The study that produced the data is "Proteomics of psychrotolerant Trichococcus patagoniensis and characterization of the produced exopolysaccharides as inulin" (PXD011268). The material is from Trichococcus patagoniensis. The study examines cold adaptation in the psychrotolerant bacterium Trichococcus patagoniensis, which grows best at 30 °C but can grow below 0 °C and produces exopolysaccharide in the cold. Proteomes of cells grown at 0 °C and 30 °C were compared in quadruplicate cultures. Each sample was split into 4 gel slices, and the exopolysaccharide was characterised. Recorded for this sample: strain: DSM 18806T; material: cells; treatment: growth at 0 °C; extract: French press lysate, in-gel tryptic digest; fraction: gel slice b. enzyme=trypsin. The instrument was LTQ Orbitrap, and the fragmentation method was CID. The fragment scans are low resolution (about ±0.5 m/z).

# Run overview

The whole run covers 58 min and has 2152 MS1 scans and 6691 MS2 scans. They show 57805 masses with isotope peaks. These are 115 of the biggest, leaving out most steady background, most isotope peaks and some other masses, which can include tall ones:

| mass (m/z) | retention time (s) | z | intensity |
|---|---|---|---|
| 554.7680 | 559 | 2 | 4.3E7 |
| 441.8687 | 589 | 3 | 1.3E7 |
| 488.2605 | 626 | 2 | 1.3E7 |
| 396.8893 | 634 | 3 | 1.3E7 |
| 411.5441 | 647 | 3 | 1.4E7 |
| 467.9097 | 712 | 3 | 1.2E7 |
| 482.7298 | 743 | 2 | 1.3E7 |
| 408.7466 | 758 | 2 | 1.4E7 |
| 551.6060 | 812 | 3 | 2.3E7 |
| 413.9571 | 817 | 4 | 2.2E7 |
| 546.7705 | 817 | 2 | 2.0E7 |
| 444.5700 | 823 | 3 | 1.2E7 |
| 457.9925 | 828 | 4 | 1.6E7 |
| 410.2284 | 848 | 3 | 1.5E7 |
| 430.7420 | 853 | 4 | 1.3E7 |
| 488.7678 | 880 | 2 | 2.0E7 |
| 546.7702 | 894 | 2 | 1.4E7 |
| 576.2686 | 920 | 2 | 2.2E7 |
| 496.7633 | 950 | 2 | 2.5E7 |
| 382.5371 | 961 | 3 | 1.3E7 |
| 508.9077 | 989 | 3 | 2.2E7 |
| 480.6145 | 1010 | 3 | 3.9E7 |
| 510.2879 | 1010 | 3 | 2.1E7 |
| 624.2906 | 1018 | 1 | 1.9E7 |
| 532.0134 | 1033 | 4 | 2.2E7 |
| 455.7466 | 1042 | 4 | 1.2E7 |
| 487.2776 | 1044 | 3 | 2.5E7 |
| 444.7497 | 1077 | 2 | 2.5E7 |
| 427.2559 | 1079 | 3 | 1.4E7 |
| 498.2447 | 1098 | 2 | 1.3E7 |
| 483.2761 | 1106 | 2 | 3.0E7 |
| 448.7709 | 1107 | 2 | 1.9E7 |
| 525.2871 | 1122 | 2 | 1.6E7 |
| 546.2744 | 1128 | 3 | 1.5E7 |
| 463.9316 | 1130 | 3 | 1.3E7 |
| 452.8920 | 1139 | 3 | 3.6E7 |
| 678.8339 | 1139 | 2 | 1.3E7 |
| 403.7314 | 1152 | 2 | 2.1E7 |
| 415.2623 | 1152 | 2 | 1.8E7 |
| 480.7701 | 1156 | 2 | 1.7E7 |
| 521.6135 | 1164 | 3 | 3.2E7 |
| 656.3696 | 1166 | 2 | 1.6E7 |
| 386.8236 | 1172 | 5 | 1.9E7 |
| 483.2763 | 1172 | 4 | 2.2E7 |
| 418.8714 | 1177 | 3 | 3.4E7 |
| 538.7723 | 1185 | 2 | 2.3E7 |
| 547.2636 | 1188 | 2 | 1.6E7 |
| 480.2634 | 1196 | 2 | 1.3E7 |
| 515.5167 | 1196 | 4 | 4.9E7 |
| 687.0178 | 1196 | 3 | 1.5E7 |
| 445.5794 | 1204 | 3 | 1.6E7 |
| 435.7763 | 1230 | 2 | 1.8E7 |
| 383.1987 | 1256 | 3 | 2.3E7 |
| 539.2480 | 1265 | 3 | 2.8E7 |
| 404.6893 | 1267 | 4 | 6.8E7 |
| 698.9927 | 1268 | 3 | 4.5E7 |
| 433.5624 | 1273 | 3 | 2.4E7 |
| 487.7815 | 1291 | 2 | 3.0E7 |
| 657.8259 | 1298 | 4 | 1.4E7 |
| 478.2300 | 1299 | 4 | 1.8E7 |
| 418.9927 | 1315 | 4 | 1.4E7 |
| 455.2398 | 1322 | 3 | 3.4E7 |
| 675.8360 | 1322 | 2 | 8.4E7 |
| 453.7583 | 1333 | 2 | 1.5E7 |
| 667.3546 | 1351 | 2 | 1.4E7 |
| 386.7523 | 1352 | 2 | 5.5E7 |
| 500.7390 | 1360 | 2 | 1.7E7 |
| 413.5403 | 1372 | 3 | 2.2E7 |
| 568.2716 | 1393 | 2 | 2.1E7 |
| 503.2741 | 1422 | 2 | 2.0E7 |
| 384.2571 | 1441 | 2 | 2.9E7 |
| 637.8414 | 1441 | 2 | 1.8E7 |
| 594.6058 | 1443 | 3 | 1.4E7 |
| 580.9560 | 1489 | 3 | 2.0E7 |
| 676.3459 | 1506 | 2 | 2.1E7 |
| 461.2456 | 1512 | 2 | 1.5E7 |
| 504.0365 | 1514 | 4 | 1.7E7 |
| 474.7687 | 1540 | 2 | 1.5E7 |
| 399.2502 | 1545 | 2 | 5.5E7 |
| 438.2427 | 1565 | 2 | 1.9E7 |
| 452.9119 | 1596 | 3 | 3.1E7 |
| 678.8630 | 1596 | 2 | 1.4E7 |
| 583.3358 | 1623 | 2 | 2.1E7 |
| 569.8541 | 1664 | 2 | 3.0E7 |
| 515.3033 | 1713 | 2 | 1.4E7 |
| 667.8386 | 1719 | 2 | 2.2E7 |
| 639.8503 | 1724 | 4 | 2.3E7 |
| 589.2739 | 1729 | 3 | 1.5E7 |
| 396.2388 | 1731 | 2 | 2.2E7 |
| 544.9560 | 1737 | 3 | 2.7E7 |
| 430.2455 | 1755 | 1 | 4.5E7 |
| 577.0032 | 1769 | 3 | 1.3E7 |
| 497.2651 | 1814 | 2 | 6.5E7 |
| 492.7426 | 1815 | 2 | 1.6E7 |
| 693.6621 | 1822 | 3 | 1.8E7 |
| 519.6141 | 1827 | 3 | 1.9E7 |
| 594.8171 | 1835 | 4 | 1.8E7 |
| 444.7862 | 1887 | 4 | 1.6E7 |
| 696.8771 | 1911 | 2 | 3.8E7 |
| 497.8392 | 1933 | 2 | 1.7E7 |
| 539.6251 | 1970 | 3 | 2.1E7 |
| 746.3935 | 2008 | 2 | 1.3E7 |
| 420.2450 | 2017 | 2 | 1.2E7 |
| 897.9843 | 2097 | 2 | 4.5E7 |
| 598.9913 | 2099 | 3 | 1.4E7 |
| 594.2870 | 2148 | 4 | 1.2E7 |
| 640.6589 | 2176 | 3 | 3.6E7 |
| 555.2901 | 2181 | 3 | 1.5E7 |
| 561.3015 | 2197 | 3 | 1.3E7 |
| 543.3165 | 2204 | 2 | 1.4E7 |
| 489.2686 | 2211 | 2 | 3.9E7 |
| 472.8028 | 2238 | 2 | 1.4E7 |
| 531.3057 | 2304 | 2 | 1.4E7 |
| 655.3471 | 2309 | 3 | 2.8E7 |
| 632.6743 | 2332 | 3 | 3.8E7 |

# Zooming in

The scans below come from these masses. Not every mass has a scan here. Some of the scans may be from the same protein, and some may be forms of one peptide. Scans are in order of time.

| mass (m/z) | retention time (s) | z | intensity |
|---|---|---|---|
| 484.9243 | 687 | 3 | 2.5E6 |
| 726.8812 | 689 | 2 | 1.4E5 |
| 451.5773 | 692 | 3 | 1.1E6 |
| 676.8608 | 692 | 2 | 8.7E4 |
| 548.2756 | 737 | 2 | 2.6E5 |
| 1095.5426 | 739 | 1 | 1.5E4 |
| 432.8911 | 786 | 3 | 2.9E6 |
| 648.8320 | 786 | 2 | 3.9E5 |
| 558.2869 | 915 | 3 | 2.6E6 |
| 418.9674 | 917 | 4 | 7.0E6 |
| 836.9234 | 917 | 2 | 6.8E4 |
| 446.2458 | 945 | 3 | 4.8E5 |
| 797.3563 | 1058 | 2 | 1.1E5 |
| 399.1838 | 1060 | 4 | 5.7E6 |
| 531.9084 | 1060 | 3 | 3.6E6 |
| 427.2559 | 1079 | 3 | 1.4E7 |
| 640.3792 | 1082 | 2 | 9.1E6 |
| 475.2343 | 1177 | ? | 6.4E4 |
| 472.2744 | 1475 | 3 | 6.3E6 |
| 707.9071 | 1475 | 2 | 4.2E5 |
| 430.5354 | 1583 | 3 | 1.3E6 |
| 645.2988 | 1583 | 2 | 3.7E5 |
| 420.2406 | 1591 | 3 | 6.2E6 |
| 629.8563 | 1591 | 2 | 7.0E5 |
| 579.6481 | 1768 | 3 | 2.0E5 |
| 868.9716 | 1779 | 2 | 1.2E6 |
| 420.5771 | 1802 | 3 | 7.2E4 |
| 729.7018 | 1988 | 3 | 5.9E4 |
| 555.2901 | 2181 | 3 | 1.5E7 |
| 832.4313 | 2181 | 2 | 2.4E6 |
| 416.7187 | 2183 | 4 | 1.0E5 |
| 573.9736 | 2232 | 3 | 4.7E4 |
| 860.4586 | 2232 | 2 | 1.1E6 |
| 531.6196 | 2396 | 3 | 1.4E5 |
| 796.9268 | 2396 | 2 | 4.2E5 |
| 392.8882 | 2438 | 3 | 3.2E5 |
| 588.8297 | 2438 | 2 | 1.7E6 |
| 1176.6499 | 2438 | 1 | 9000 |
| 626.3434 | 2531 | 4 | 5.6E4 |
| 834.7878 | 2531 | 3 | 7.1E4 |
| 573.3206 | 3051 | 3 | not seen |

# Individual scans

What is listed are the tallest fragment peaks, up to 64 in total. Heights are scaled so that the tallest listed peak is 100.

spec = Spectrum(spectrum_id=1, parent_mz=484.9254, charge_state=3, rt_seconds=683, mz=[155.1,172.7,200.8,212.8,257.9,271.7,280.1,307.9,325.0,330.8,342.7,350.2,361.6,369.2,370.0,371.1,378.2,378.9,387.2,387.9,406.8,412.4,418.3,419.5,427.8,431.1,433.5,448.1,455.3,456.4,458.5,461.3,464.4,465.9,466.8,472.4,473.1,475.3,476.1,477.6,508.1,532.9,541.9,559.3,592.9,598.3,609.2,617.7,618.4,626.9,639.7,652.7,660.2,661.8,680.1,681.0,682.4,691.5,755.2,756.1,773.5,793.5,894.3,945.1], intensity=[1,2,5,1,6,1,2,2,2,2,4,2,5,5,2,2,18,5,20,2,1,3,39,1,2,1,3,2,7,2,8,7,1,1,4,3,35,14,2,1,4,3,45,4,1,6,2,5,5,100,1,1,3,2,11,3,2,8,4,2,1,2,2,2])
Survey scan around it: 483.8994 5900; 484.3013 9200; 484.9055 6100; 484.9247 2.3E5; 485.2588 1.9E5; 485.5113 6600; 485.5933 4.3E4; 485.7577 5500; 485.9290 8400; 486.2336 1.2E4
Fragment assignments:
200.8 → b2
257.9 → b3
378.2 → y6-H2O++
387.2 → y6++
418.3 → y11+++
473.1 → y8++
508.1 → b5
541.9 → y9++
559.3 → y4
598.3 → y10++
626.9 → y11++
660.2 → y5
680.1 → b7
681.0 → b7 isotope
691.5 → y12++
Likeliest peptide: AEGIHGDLTQQKR
P(correct): 99%
Protein: DEAD-box ATP-dependent RNA helicase CshA (cshA, A0A2T5IF61)

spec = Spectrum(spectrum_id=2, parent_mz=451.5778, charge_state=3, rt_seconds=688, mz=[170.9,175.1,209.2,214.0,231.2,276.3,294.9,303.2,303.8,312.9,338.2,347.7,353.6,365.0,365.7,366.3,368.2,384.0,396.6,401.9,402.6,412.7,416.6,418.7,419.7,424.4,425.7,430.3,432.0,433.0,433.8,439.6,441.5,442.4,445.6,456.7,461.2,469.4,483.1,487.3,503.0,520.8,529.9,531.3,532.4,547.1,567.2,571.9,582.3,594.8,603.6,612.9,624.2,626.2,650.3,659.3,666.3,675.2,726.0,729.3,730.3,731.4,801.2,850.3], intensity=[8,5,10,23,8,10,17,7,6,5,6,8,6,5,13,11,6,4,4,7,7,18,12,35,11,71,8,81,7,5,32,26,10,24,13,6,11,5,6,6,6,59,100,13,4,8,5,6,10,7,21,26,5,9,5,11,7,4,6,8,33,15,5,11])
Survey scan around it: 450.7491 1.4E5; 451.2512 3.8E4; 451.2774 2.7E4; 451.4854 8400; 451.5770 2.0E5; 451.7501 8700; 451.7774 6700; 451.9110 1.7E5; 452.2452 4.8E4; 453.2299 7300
Fragment assignments:
209.2 → y5+++
312.9 → y5++
425.7 → y7++
432.0 → b3
433.8 → b7++
461.2 → y8++
469.4 → y4-H2O
487.3 → y4
520.8 → y9-H2O++
529.9 → y9++
582.3 → b5-H2O
603.6 → y10++
729.3 → b6
850.3 → y7
Likeliest peptide: FM(ox)HAPEHVKIK
P(correct): 99%
Protein: DEAD-box ATP-dependent RNA helicase CshA (cshA, A0A2T5IF61)

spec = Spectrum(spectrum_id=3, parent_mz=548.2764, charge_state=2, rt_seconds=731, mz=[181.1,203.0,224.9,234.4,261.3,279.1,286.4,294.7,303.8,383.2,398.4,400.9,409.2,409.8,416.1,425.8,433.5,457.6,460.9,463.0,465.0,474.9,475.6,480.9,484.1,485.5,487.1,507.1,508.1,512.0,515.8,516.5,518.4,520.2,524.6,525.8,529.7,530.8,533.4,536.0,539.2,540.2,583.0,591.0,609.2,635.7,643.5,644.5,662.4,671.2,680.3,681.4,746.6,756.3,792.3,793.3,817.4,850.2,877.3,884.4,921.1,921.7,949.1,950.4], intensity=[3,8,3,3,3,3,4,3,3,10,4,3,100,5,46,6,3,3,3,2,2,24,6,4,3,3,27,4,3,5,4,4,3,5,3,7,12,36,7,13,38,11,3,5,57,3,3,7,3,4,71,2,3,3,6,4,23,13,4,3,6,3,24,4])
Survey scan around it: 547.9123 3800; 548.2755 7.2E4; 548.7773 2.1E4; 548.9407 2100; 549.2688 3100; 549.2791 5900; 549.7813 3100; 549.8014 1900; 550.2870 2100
Fragment assignments:
279.1 → b2
383.2 → y3
409.2 → y7++
416.1 → b3
474.9 → y8++
487.1 → b4
539.2 → p-H2O++
609.2 → y5
680.3 → y6
681.4 → y6 isotope
817.4 → y7
850.2 → b7
949.1 → b8
Likeliest peptide: FMHAPEHVK
P(correct): 99%
Protein: DEAD-box ATP-dependent RNA helicase CshA (cshA, A0A2T5IF61)

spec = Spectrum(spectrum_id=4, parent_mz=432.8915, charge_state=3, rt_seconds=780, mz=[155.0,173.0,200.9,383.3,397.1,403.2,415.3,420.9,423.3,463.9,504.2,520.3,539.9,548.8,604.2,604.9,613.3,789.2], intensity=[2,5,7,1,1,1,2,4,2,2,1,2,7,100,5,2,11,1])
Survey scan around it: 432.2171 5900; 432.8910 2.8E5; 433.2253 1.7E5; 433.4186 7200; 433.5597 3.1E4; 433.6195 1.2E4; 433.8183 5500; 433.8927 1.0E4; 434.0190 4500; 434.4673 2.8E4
Relative to scan 1, this peptide measures about 156.10 Da lighter. Shared peaks include scan 1's b2. Shifted by that mass, divided by the ion's charge: scan 1's y9++ to 463.9 (y8++ here), y11++ to 548.8 (y10++ here), y12++ to 613.3 (y11++ here).
Fragment assignments:
173.0 → a2
200.9 → b2
463.9 → y8++
539.9 → y10-H2O++
548.8 → y10++
604.2 → y11-H2O++
613.3 → y11++
Likeliest peptide: AEGIHGDLTQQK
P(correct): 99%
Protein: DEAD-box ATP-dependent RNA helicase CshA (cshA, A0A2T5IF61)

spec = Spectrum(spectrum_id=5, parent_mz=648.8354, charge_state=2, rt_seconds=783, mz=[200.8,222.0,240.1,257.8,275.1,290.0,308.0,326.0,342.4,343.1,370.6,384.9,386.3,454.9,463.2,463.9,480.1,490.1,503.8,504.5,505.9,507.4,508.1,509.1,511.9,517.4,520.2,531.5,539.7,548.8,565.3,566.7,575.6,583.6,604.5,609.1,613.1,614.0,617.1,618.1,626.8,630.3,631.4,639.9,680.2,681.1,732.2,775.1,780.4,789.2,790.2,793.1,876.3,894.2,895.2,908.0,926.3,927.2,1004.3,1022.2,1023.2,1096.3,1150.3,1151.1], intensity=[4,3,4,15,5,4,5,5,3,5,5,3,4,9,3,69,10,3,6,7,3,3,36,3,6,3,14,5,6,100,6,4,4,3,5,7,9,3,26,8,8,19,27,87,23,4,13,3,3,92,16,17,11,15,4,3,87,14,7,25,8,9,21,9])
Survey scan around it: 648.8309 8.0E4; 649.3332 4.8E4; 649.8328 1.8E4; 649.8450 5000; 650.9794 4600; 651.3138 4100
The same neutral mass as scan 4, at another charge and at about the same time. Shared peaks include that scan's b2, y8++, y10++ and y11++.
Fragment assignments:
200.8 → b2
257.8 → b3
275.1 → y2
343.1 → a4
384.9 → y3-H2O
463.9 → y8++
480.1 → a5
490.1 → b5-H2O
508.1 → b5
509.1 → b5 isotope
520.2 → y9++
548.8 → y10++
613.1 → y11++
617.1 → y5
618.1 → y5 isotope
639.9 → p-H2O++
680.2 → b7
681.1 → b7 isotope
732.2 → y6
775.1 → b8-H2O
789.2 → y7
790.2 → y7 isotope
793.1 → b8
876.3 → b9-H2O
894.2 → b9
895.2 → b9 isotope
926.3 → y8
927.2 → y8 isotope
1004.3 → b10-H2O
1022.2 → b10
1023.2 → b10 isotope
1096.3 → y10
1150.3 → b11
1151.1 → b11 isotope
Likeliest peptide: AEGIHGDLTQQK
P(correct): 99%
Protein: DEAD-box ATP-dependent RNA helicase CshA (cshA, A0A2T5IF61)

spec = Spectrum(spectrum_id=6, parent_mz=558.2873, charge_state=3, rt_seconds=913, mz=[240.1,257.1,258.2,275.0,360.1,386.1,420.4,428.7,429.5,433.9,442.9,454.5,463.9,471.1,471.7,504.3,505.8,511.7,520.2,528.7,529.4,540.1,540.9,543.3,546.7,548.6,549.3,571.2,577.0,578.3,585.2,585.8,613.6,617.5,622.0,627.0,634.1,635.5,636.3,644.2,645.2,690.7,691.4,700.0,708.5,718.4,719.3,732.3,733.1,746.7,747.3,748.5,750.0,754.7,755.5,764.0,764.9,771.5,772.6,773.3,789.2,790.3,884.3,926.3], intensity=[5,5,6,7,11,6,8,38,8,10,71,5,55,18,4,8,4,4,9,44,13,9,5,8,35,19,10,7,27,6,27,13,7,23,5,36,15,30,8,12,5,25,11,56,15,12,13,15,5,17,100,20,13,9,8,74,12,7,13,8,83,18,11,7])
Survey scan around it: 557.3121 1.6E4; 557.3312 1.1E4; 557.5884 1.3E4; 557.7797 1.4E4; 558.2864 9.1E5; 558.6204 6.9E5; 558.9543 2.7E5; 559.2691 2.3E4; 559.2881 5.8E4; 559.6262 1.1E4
Against scan 5, this peptide measures about 376.18 Da heavier. Shared peaks include that scan's y2, y6, y7, y8, y8++ and y10++. Moved by the same mass: scan 5's b2 to 577.0 (b5 here), b3 to 634.1 (b6 here), b5 to 884.3 (b8 here).
Fragment assignments:
257.1 → y2-H2O
275.0 → y2
360.1 → b3-NH3 or y10-H2O+++
442.9 → b8++
463.9 → y8++
471.1 → b9++
504.3 → y4
528.7 → b10++
548.6 → y10++
577.0 → b5
585.2 → b11++
634.1 → b6
635.5 → b12++
690.7 → b13-H2O++
700.0 → b13++
732.3 → y6
747.3 → b7
748.5 → b7 isotope
754.7 → b14-H2O++
764.0 → b14++
789.2 → y7
790.3 → y7 isotope
884.3 → b8
926.3 → y8
Likeliest peptide: GYRAEGIHGDLTQQK
P(correct): 99%
Protein: DEAD-box ATP-dependent RNA helicase CshA (cshA, A0A2T5IF61)

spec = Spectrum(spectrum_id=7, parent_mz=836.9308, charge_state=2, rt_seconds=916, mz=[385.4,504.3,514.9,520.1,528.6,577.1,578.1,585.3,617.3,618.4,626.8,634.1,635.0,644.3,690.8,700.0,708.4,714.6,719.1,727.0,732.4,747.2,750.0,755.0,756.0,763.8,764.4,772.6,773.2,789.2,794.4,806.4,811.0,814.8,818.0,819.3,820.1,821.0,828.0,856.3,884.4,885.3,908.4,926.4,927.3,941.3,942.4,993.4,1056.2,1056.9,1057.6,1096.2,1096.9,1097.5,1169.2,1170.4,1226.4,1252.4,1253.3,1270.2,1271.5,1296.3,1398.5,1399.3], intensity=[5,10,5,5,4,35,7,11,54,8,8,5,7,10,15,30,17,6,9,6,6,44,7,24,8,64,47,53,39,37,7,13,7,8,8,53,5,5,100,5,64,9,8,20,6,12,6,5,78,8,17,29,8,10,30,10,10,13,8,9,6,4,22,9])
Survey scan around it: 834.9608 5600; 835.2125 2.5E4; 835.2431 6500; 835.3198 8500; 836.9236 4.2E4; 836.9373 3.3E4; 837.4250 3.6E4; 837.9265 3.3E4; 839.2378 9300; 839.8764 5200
Same neutral mass as scan 6, at another charge and at about the same time. The peaks in common include scan 6's b8, b10++, b11++, b14++, y4, y6, y7 and y8.
Fragment assignments:
504.3 → y4
528.6 → b10++
577.1 → b5
578.1 → b5 isotope
585.3 → b11++
617.3 → y5
618.4 → y5 isotope
634.1 → b6
727.0 → y13++
732.4 → y6
747.2 → b7
763.8 → b14++
789.2 → y7
828.0 → p-H2O++
856.3 → a8
884.4 → b8
885.3 → b8 isotope
926.4 → y8
927.3 → y8 isotope
941.3 → b9
942.4 → b9 isotope
1056.2 → b10
1096.2 → y10
1169.2 → b11
1252.4 → b12-H2O
1270.2 → b12
1296.3 → y12
1398.5 → b13
1399.3 → b13 isotope
Likeliest peptide: GYRAEGIHGDLTQQK
P(correct): 99%
Protein: DEAD-box ATP-dependent RNA helicase CshA (cshA, A0A2T5IF61)

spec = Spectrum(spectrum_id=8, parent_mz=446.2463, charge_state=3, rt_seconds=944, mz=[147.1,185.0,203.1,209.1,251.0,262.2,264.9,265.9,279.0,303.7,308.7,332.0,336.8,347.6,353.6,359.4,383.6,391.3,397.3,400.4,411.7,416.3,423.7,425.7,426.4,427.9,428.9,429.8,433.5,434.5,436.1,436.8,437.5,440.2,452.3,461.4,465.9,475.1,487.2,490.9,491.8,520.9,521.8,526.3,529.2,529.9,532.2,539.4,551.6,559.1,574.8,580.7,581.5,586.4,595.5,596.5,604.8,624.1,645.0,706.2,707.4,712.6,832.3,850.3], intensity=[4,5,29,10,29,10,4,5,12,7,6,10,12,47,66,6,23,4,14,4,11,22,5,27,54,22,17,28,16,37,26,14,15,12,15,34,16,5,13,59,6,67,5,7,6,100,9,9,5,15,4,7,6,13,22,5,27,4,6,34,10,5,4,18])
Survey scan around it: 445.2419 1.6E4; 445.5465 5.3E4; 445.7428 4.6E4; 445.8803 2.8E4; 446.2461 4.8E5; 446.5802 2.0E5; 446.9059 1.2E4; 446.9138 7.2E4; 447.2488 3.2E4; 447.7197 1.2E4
Against scan 2, this peptide measures about 15.99 Da lighter. Recurring here: that scan's y8++ and y9++. Moved by the same mass, divided by the ion's charge: scan 2's y10++ to 595.5.
Fragment assignments:
147.1 → y1
209.1 → y5+++ or b3++
251.0 → a2
279.0 → b2
353.6 → y9+++
397.3 → y10+++
425.7 → y7++ or b7++
440.2 → p-H2O+++
461.4 → y8++
475.1 → b8++
487.2 → y4 or b4
520.9 → y9-H2O++
529.9 → y9++
539.4 → b9++
595.5 → y10++
850.3 → b7
Likeliest peptide: FMHAPEHVKIK
P(correct): 99%
Protein: DEAD-box ATP-dependent RNA helicase CshA (cshA, A0A2T5IF61)

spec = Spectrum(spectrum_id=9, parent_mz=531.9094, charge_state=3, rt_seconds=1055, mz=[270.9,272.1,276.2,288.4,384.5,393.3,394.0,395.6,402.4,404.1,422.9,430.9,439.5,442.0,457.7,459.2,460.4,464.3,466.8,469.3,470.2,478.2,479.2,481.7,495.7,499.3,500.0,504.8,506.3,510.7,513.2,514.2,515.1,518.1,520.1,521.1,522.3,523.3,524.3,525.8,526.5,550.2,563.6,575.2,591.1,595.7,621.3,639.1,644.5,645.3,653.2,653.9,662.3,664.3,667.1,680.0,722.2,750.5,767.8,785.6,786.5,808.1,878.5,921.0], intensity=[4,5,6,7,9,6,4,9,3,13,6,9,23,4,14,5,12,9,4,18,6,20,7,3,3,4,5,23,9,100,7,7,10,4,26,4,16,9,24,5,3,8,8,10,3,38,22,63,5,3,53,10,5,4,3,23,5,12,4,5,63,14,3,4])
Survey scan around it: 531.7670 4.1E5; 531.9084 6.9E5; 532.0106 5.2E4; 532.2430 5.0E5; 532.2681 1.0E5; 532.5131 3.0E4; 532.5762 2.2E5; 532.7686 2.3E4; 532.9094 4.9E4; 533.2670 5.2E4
Fragment assignments:
395.6 → b6-H2O++
404.1 → b3
457.7 → y7++
469.3 → b7-H2O++
478.2 → b7++
522.3 → y8++
524.3 → y4
595.7 → y9++
621.3 → y5-H2O
639.1 → y5
653.2 → y10++
786.5 → y6
808.1 → b6
Likeliest peptide: C(cam)KDFEKFDTM(ox)TR
P(correct): 99%
Protein: DEAD-box ATP-dependent RNA helicase CshA (cshA, A0A2T5IF61)

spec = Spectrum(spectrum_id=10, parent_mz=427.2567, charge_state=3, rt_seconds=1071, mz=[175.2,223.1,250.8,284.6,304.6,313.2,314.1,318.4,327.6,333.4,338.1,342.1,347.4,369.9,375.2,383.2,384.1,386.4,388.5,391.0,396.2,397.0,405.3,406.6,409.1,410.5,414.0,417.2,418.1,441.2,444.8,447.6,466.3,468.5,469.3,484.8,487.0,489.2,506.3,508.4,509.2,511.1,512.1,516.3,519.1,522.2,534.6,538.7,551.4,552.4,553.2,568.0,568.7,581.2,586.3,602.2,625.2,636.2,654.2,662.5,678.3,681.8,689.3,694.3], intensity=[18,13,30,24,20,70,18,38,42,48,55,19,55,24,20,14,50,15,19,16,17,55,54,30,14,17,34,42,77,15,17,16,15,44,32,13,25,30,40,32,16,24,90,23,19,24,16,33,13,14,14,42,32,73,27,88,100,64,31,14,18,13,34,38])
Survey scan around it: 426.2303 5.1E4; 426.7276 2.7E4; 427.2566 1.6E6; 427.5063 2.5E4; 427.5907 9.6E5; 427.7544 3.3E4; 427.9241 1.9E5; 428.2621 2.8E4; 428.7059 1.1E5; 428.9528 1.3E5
Fragment assignments:
175.2 → y1
406.6 → y8++
581.2 → b5
586.3 → y6
694.3 → b6
Likeliest peptide: NKPQIIVGTPGR
P(correct): 90%
Protein: DEAD-box ATP-dependent RNA helicase CshA (cshA, A0A2T5IF61)

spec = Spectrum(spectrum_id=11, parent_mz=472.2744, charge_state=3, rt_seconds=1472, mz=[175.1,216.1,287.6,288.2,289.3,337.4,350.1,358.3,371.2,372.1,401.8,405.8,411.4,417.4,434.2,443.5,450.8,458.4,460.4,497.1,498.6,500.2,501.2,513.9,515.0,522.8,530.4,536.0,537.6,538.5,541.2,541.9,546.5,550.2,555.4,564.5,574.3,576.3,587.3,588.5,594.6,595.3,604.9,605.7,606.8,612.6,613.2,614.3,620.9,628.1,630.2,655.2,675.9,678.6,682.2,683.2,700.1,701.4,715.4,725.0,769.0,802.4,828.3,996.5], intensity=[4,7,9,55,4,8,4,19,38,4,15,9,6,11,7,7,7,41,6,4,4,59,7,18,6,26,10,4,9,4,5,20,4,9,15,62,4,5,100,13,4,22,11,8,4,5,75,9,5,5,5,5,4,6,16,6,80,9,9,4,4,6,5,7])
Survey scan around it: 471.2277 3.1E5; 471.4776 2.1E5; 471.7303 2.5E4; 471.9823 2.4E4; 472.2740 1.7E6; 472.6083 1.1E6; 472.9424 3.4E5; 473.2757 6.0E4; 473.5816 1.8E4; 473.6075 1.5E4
Fragment assignments:
175.1 → y1
288.2 → y2
358.3 → y6++
371.2 → b3
372.1 → b3 isotope
401.8 → y7++
405.8 → b7-H2O++
417.4 → y3
443.5 → b8++
458.4 → y8++
500.2 → b4
501.2 → b4 isotope
513.9 → y9-H2O++
522.8 → y9++
530.4 → y4
555.4 → b10-H2O++
564.5 → b10++
587.3 → y5
595.3 → b5-H2O
613.2 → b5
614.3 → b5 isotope
700.1 → b6
715.4 → y6
802.4 → y7
828.3 → b7
Likeliest peptide: RVDELSKGLELR
P(correct): 99%
Protein: DEAD-box ATP-dependent RNA helicase CshA (cshA, A0A2T5IF61)

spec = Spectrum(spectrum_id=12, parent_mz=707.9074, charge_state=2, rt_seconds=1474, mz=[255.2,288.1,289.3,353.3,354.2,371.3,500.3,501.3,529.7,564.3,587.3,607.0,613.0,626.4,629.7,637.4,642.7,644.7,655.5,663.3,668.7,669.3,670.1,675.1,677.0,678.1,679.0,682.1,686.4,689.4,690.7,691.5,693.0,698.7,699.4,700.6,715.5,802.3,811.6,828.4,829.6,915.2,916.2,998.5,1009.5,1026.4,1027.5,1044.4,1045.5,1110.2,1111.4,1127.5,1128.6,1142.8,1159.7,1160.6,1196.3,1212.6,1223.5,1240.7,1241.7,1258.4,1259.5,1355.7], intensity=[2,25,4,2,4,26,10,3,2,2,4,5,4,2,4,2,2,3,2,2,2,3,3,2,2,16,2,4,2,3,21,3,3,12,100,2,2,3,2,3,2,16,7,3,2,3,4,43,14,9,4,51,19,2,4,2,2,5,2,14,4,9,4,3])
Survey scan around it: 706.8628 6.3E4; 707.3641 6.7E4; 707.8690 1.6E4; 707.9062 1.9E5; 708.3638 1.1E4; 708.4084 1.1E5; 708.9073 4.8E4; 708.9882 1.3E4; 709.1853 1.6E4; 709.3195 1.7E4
The same neutral mass as scan 11, in a different charge state and at about the same time. Recurring here: scan 11's b3, b4, b7, y2, y5 and y7.
Fragment assignments:
288.1 → y2
354.2 → b3-NH3
371.3 → b3
500.3 → b4
501.3 → b4 isotope
587.3 → y5
629.7 → y11++
698.7 → p-H2O++
802.3 → y7
811.6 → b7-NH3
828.4 → b7
829.6 → b7 isotope
915.2 → y8
916.2 → y8 isotope
998.5 → b9
1027.5 → y9-NH3
1044.4 → y9
1045.5 → y9 isotope
1127.5 → b10
1128.6 → b10 isotope
1159.7 → y10
1160.6 → y10 isotope
1212.6 → a11
1240.7 → b11
1258.4 → y11
1259.5 → y11 isotope
Likeliest peptide: RVDELSKGLELR
P(correct): 99%
Protein: DEAD-box ATP-dependent RNA helicase CshA (cshA, A0A2T5IF61)

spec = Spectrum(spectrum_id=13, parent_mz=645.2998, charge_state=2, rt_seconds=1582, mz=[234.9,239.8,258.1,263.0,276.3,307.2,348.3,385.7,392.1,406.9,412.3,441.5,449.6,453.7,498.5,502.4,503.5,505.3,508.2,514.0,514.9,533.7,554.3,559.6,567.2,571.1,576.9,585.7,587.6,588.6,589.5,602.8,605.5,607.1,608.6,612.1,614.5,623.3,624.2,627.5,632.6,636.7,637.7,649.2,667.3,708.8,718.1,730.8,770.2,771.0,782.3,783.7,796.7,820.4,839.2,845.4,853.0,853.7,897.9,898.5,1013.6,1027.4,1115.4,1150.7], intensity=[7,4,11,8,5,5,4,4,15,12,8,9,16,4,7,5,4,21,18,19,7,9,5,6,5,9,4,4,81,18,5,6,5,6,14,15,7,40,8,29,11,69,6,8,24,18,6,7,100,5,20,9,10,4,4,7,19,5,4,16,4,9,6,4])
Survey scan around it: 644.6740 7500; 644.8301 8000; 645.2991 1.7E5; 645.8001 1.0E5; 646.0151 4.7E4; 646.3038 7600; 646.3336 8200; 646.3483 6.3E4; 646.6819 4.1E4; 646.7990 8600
Fragment assignments:
258.1 → y2-H2O
263.0 → b2
276.3 → y2
385.7 → y6++
392.1 → b3
449.6 → y7++
505.3 → y8-H2O++
508.2 → y4
587.6 → y9++
623.3 → y5
624.2 → y5 isotope
636.7 → p-H2O++
649.2 → b5-H2O
667.3 → b5
770.2 → y6
771.0 → y6 isotope
782.3 → b6
898.5 → y7
1027.4 → y8
1115.4 → b9
Likeliest peptide: DFEKFDTMTR
P(correct): 99%
Protein: DEAD-box ATP-dependent RNA helicase CshA (cshA, A0A2T5IF61)

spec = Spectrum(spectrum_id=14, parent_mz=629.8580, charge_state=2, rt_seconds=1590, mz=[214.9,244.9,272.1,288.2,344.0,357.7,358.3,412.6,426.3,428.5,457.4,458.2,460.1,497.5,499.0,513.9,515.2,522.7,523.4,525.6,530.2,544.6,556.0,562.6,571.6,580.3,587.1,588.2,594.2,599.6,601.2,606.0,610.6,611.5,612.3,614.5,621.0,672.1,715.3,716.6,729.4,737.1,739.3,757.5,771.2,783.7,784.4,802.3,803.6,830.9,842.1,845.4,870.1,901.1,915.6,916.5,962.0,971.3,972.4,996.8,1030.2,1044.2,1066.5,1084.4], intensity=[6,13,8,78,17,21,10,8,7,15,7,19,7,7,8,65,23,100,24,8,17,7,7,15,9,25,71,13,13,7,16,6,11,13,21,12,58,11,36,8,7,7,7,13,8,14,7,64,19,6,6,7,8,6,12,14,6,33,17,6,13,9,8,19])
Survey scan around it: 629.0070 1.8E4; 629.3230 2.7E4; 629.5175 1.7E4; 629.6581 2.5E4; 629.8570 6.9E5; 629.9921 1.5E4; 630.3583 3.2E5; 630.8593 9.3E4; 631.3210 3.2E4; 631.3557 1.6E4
Compared with scan 12, the neutral mass is about 156.10 Da lighter. Shared peaks include scan 12's y2, y5 and y7. Shifted by that mass: that scan's b3 to 214.9 (b2 here), b4 to 344.0 (b3 here), b7 to 672.1 (b6 here), b10 to 971.3 (b9 here), b11 to 1084.4 (b10 here).
Fragment assignments:
214.9 → b2
288.2 → y2
344.0 → b3
358.3 → y6++
458.2 → y8++
522.7 → y9++
530.2 → y4
580.3 → y10++
587.1 → y5
588.2 → y5 isotope
621.0 → p-H2O++
672.1 → b6
715.3 → y6
729.4 → b7
784.4 → y7-H2O
802.3 → y7
971.3 → b9
972.4 → b9 isotope
1066.5 → b10-H2O
1084.4 → b10
Likeliest peptide: VDELSKGLELR
P(correct): 99%
Protein: DEAD-box ATP-dependent RNA helicase CshA (cshA, A0A2T5IF61)

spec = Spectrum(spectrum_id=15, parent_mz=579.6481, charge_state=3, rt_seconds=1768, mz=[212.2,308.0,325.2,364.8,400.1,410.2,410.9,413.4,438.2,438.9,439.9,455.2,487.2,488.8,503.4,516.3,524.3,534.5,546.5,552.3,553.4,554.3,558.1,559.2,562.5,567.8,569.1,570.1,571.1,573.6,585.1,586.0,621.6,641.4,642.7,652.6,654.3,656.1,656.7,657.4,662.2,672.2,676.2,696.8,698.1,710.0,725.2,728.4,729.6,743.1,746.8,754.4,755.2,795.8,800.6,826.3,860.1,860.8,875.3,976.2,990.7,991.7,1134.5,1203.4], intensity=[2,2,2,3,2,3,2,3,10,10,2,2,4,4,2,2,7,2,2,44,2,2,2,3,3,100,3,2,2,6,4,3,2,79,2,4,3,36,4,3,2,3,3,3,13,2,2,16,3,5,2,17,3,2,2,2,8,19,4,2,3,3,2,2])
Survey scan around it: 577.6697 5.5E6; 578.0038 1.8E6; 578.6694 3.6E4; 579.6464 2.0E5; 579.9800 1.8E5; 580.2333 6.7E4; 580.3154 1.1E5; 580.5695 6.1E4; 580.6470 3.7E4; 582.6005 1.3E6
Fragment assignments:
325.2 → b3-H2O
364.8 → y6++
438.2 → y7++ or b4-H2O
488.8 → y8++
524.3 → y9++
567.8 → y10++
641.4 → y11++
698.1 → y12++
728.4 → y6
729.6 → y6 isotope
754.4 → y13++
875.3 → y7
1134.5 → y10
Likeliest peptide: QTLLFSATM(ox)PDQIKK
P(correct): 99%
Protein: DEAD-box ATP-dependent RNA helicase CshA (cshA, A0A2T5IF61)

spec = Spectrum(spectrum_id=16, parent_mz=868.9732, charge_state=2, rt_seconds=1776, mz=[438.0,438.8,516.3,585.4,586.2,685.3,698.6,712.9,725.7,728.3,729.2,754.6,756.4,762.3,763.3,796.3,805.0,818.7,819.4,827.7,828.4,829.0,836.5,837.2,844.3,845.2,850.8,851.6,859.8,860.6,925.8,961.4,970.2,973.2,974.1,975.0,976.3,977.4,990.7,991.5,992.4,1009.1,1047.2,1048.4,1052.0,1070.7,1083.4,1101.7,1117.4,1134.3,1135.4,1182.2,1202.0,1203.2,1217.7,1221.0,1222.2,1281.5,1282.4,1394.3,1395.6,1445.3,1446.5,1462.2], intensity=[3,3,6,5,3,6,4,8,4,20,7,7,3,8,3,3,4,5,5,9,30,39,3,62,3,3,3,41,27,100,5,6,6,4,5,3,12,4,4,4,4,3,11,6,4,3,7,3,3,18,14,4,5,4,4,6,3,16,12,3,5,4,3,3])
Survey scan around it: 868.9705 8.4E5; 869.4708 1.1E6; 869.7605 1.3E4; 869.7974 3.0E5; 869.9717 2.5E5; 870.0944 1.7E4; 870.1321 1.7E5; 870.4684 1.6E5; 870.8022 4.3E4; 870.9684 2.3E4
Fragment assignments:
516.3 → y4
728.3 → y6
729.2 → y6 isotope
844.3 → b8-H2O
859.8 → p-H2O++
860.6 → p-NH3++
976.3 → y8
977.4 → y8 isotope
992.4 → b9-NH3
1047.2 → y9
1117.4 → y10-NH3
1134.3 → y10
1135.4 → y10 isotope
1281.5 → y11
1282.4 → y11 isotope
Likeliest peptide: QTLLFSATM(ox)PDQIKK
P(correct): 99%
Protein: DEAD-box ATP-dependent RNA helicase CshA (cshA, A0A2T5IF61)

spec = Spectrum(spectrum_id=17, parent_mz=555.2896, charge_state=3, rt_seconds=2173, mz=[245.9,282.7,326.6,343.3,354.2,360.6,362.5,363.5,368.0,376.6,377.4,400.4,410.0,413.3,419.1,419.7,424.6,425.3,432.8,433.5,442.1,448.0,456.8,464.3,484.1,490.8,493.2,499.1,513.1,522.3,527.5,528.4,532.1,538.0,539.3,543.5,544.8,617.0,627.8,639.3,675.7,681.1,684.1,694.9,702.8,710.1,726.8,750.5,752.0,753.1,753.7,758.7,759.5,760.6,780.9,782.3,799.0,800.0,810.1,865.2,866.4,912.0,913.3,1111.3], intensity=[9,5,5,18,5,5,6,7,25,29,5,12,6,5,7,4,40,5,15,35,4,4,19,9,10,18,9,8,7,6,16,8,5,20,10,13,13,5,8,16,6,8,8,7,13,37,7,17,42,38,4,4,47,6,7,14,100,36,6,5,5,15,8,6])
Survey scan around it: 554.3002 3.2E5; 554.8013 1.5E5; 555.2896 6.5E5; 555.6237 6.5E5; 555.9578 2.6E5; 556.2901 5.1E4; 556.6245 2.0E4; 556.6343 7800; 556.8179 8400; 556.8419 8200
Fragment assignments:
245.9 → y2
368.0 → b8-NH3++ or b8-H2O++
376.6 → b8++
433.5 → b9++
456.8 → y7++
490.8 → b10++
513.1 → y8++
538.0 → y4-H2O
684.1 → y5
710.1 → b13++
752.0 → b8
759.5 → b14++
799.0 → y6
800.0 → y6 isotope
865.2 → b9
912.0 → y7
Likeliest peptide: ASHASANLIDQYFVK
P(correct): 99%
Protein: DEAD-box ATP-dependent RNA helicase CshA (cshA, A0A2T5IF61)

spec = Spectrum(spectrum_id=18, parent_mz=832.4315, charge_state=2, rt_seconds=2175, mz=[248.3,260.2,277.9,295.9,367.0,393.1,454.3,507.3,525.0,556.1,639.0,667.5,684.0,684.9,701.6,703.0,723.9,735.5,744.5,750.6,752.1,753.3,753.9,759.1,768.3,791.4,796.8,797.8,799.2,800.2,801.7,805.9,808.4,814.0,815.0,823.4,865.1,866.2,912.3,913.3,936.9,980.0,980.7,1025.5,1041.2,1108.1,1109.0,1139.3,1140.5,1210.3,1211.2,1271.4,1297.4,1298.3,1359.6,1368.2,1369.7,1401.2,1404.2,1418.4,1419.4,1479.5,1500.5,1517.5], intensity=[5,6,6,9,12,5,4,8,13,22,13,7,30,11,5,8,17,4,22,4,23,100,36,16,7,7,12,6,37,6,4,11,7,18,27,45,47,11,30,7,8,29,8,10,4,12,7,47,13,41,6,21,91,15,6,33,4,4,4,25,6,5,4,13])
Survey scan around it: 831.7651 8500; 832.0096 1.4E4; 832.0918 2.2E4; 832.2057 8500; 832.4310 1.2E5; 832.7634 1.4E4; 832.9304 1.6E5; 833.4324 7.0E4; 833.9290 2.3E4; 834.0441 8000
Same neutral mass as scan 17, in a different charge state and at about the same time. Shared peaks include scan 17's b8, b9, b14++, y5, y6 and y7.
Fragment assignments:
277.9 → b3-H2O
295.9 → b3
367.0 → b4
393.1 → y3
525.0 → b6
556.1 → y4
639.0 → b7
684.0 → y5
684.9 → y5 isotope
752.1 → b8
753.3 → y13++
759.1 → b14++
796.8 → y14++
799.2 → y6
800.2 → y6 isotope
823.4 → p-H2O++
865.1 → b9
866.2 → b9 isotope
912.3 → y7
913.3 → y7 isotope
980.0 → b10
1025.5 → y8
1108.1 → b11
1109.0 → b11 isotope
1139.3 → y9
1140.5 → y9 isotope
1210.3 → y10
1211.2 → y10 isotope
1271.4 → b12
1297.4 → y11
1298.3 → y11 isotope
1401.2 → b13-NH3
1418.4 → b13
1419.4 → b13 isotope
1500.5 → b14-NH3
1517.5 → b14
Likeliest peptide: ASHASANLIDQYFVK
P(correct): 99%
Protein: DEAD-box ATP-dependent RNA helicase CshA (cshA, A0A2T5IF61)

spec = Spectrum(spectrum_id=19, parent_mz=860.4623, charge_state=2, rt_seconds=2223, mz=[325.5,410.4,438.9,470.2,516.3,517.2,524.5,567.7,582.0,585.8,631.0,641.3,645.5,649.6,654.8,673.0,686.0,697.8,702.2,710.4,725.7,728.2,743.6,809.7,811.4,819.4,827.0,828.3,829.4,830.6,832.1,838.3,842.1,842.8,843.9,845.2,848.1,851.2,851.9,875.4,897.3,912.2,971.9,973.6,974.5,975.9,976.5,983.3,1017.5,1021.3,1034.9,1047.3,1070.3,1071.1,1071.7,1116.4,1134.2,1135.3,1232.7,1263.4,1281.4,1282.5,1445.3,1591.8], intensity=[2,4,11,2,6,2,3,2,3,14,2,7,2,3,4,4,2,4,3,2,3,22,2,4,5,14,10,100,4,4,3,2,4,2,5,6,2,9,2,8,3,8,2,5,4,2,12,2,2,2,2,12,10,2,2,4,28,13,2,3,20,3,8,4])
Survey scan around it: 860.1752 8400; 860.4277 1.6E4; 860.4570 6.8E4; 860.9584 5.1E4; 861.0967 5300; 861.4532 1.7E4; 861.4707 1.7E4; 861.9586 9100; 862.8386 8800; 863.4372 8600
Compared with scan 15, this peptide measures about 17.01 Da lighter. Recurring here: scan 15's y6, y7, y10, y10++, y11++ and y12++.
Fragment assignments:
438.9 → b4
516.3 → y4
517.2 → y4 isotope
567.7 → y10++
631.0 → y5
641.3 → y11++
673.0 → b6
697.8 → y12++
728.2 → y6
827.0 → b8-H2O
828.3 → b8-NH3
829.4 → b8-NH3 isotope
845.2 → b8
851.2 → p-H2O++
875.4 → y7
976.5 → y8
1047.3 → y9
1116.4 → y10-H2O
1134.2 → y10
1135.3 → y10 isotope
1263.4 → y11-H2O
1281.4 → y11
1282.5 → y11 isotope
Likeliest peptide: (pyro)-QTLLFSATM(ox)PDQIKK
P(correct): 99%
Protein: DEAD-box ATP-dependent RNA helicase CshA (cshA, A0A2T5IF61)

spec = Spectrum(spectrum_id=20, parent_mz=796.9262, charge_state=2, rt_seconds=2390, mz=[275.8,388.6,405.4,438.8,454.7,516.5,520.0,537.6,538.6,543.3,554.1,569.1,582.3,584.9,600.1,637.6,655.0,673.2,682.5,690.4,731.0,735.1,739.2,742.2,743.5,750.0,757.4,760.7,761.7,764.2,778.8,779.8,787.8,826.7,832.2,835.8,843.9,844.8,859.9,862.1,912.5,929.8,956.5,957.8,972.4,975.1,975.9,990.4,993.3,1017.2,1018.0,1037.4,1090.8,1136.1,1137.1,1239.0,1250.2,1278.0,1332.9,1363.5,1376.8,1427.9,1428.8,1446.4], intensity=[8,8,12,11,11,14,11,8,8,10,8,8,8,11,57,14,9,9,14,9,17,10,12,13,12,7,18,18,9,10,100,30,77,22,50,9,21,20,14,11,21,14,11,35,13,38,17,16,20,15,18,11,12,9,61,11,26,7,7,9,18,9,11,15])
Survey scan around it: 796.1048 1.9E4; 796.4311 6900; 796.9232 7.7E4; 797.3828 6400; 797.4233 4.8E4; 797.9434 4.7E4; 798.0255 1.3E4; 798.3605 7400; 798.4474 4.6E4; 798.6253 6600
Compared with scan 15, the neutral mass is about 144.08 Da lighter. Moved by the same mass, divided by the ion's charge: scan 15's y7 to 731.0 (y6 here), y10 to 990.4 (y9 here), y11++ to 569.1 (y10++ here).
Fragment assignments:
569.1 → y10++
582.3 → y5-H2O
600.1 → y5
673.2 → b6-NH3 or y12-H2O++
690.4 → b6
731.0 → y6
787.8 → p-H2O++
832.2 → y7
862.1 → b8
975.1 → b9-H2O
990.4 → y9
993.3 → b9
1137.1 → y10
1250.2 → y11
1363.5 → y12
1446.4 → b13
Likeliest peptide: QTLLFSATMPDQIK
P(correct): 99%
Protein: DEAD-box ATP-dependent RNA helicase CshA (cshA, A0A2T5IF61)

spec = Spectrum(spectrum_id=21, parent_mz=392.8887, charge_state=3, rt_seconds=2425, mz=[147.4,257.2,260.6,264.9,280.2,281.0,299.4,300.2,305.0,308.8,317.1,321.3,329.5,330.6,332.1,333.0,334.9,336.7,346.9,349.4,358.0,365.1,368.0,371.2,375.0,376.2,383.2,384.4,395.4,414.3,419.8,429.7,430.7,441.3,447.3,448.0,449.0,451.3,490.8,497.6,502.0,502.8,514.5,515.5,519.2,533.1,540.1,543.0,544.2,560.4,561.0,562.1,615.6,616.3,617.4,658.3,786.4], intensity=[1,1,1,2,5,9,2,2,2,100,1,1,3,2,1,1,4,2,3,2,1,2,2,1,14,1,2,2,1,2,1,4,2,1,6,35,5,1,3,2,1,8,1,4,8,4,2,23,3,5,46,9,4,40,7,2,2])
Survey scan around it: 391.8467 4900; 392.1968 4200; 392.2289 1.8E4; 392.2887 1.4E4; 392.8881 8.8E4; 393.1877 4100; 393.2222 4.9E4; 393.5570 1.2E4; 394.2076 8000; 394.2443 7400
Fragment assignments:
281.0 → b6++
308.8 → y5++
329.5 → b7++
448.0 → b5
449.0 → b5 isotope
502.8 → y9++
515.5 → b10++
519.2 → y4
543.0 → b6-H2O
544.2 → b6-H2O isotope
561.0 → b6
562.1 → b6 isotope
616.3 → y5
617.4 → y5 isotope
658.3 → b7
Likeliest peptide: TAAFGLPMLQK
P(correct): 99%
Protein: DEAD-box ATP-dependent RNA helicase CshA (cshA, A0A2T5IF61)

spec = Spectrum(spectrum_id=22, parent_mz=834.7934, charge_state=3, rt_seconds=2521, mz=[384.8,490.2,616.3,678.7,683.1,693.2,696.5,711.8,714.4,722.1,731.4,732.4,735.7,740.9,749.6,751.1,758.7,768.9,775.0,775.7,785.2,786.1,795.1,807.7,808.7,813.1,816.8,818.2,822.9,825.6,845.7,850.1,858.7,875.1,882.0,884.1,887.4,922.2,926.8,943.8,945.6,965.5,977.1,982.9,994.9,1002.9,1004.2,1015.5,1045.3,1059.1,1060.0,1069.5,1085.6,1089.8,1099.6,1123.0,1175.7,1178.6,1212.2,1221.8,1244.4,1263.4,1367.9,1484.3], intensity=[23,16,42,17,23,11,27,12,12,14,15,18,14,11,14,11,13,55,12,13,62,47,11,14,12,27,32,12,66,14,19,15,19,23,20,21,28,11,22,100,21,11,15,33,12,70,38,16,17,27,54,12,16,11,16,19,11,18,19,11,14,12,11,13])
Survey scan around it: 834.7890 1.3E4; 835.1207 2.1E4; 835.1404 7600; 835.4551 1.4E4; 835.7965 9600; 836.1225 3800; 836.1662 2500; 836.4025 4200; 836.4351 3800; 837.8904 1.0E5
Against scan 21, this peptide measures about 1325.71 Da heavier. The peaks in common include that scan's y5. Shifted by that mass, divided by the ion's charge: scan 21's b6++ to 943.8 (b20++ here), b10++ to 1178.6 (b24++ here).
Fragment assignments:
384.8 → b4
616.3 → y5
683.1 → b7
714.4 → b15++
749.6 → b16++
785.2 → b17++
858.7 → b18++
875.1 → y17++
882.0 → b9
887.4 → b19++
943.8 → b20++
1002.9 → y20++
1004.2 → y9
1060.0 → y21++
1178.6 → b24++
Likeliest peptide: GLDVIGQAQTGTGKTAAFGLPMLQK
P(correct): 99%
Protein: DEAD-box ATP-dependent RNA helicase CshA (cshA, A0A2T5IF61)

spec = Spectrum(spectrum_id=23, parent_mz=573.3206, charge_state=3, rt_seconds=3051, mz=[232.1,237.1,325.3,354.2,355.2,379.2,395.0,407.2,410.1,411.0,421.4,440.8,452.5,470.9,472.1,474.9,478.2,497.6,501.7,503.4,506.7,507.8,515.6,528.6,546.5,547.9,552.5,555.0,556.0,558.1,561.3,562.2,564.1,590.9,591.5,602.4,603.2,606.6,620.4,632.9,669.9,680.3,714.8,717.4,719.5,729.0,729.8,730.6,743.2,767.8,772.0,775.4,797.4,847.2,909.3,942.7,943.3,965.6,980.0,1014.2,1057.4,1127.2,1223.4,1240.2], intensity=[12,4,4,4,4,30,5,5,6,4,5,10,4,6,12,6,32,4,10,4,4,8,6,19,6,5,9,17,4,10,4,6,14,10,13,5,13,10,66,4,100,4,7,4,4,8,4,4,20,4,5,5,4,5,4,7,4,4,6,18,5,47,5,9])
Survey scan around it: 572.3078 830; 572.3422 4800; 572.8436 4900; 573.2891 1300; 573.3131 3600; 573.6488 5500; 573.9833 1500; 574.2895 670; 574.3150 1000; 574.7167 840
Fragment assignments:
232.1 → y2
379.2 → y3
472.1 → b8++
478.2 → y4
501.7 → y9++
528.6 → b9++
558.1 → y10++
564.1 → b10++
591.5 → y5
603.2 → b5
620.4 → b11++
669.9 → b12++
717.4 → b6
775.4 → y7
943.3 → b8
1127.2 → b10
Likeliest peptide: LFDVQNPELAIVFGR
P(correct): 99%
Protein: DEAD-box ATP-dependent RNA helicase CshA (cshA, A0A2T5IF61)

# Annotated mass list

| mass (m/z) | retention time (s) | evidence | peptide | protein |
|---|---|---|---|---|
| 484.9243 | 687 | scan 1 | AEGIHGDLTQQKR | cshA |
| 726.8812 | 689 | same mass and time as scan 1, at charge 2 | AEGIHGDLTQQKR | cshA |
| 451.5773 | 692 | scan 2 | FM(ox)HAPEHVKIK | cshA |
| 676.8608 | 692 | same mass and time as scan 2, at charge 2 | FM(ox)HAPEHVKIK | cshA |
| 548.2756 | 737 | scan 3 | FMHAPEHVK | cshA |
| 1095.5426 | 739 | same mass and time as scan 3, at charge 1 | FMHAPEHVK | cshA |
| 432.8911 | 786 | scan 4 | AEGIHGDLTQQK | cshA |
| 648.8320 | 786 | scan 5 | AEGIHGDLTQQK | cshA |
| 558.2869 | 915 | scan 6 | GYRAEGIHGDLTQQK | cshA |
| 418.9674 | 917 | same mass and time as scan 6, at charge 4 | GYRAEGIHGDLTQQK | cshA |
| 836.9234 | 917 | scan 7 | GYRAEGIHGDLTQQK | cshA |
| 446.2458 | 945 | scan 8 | FMHAPEHVKIK | cshA |
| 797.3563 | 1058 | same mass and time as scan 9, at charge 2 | C(cam)KDFEKFDTM(ox)TR | cshA |
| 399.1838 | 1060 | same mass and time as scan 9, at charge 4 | C(cam)KDFEKFDTM(ox)TR | cshA |
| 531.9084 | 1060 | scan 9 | C(cam)KDFEKFDTM(ox)TR | cshA |
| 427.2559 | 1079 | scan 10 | NKPQIIVGTPGR | cshA |
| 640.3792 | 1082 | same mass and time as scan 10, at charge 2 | NKPQIIVGTPGR | cshA |
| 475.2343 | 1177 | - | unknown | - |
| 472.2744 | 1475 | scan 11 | RVDELSKGLELR | cshA |
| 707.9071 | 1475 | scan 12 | RVDELSKGLELR | cshA |
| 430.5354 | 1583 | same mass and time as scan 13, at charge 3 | DFEKFDTMTR | cshA |
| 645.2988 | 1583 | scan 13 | DFEKFDTMTR | cshA |
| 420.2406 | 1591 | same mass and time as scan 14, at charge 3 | VDELSKGLELR | cshA |
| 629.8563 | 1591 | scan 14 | VDELSKGLELR | cshA |
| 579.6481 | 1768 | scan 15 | QTLLFSATM(ox)PDQIKK | cshA |
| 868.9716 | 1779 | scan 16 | QTLLFSATM(ox)PDQIKK | cshA |
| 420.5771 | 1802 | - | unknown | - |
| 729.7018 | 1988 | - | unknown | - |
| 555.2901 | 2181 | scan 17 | ASHASANLIDQYFVK | cshA |
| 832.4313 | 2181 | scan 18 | ASHASANLIDQYFVK | cshA |
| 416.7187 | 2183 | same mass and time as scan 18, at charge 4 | ASHASANLIDQYFVK | cshA |
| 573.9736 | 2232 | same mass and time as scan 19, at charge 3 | (pyro)-QTLLFSATM(ox)PDQIKK | cshA |
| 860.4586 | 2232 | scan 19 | (pyro)-QTLLFSATM(ox)PDQIKK | cshA |
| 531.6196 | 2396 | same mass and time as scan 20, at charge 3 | QTLLFSATMPDQIK | cshA |
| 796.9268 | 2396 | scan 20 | QTLLFSATMPDQIK | cshA |
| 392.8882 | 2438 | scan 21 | TAAFGLPMLQK | cshA |
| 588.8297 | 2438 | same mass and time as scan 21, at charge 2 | TAAFGLPMLQK | cshA |
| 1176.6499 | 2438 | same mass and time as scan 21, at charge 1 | TAAFGLPMLQK | cshA |
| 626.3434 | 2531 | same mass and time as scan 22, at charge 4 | GLDVIGQAQTGTGKTAAFGLPMLQK | cshA |
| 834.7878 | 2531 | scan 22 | GLDVIGQAQTGTGKTAAFGLPMLQK | cshA |
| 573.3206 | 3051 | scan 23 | LFDVQNPELAIVFGR | cshA |

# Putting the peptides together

- Scans 1, 2, 3, 4, 5, 6, 7, 8, 9, 10, 11, 12, 13, 14, 15, 16, 17, 18, 19, 20, 21, 22 and 23: 16 peptides of DEAD-box ATP-dependent RNA helicase CshA (cshA, A0A2T5IF61). These scans cover residues 38-62, 118-129, 176-190, 195-247 and 251-278 of its 524 residues.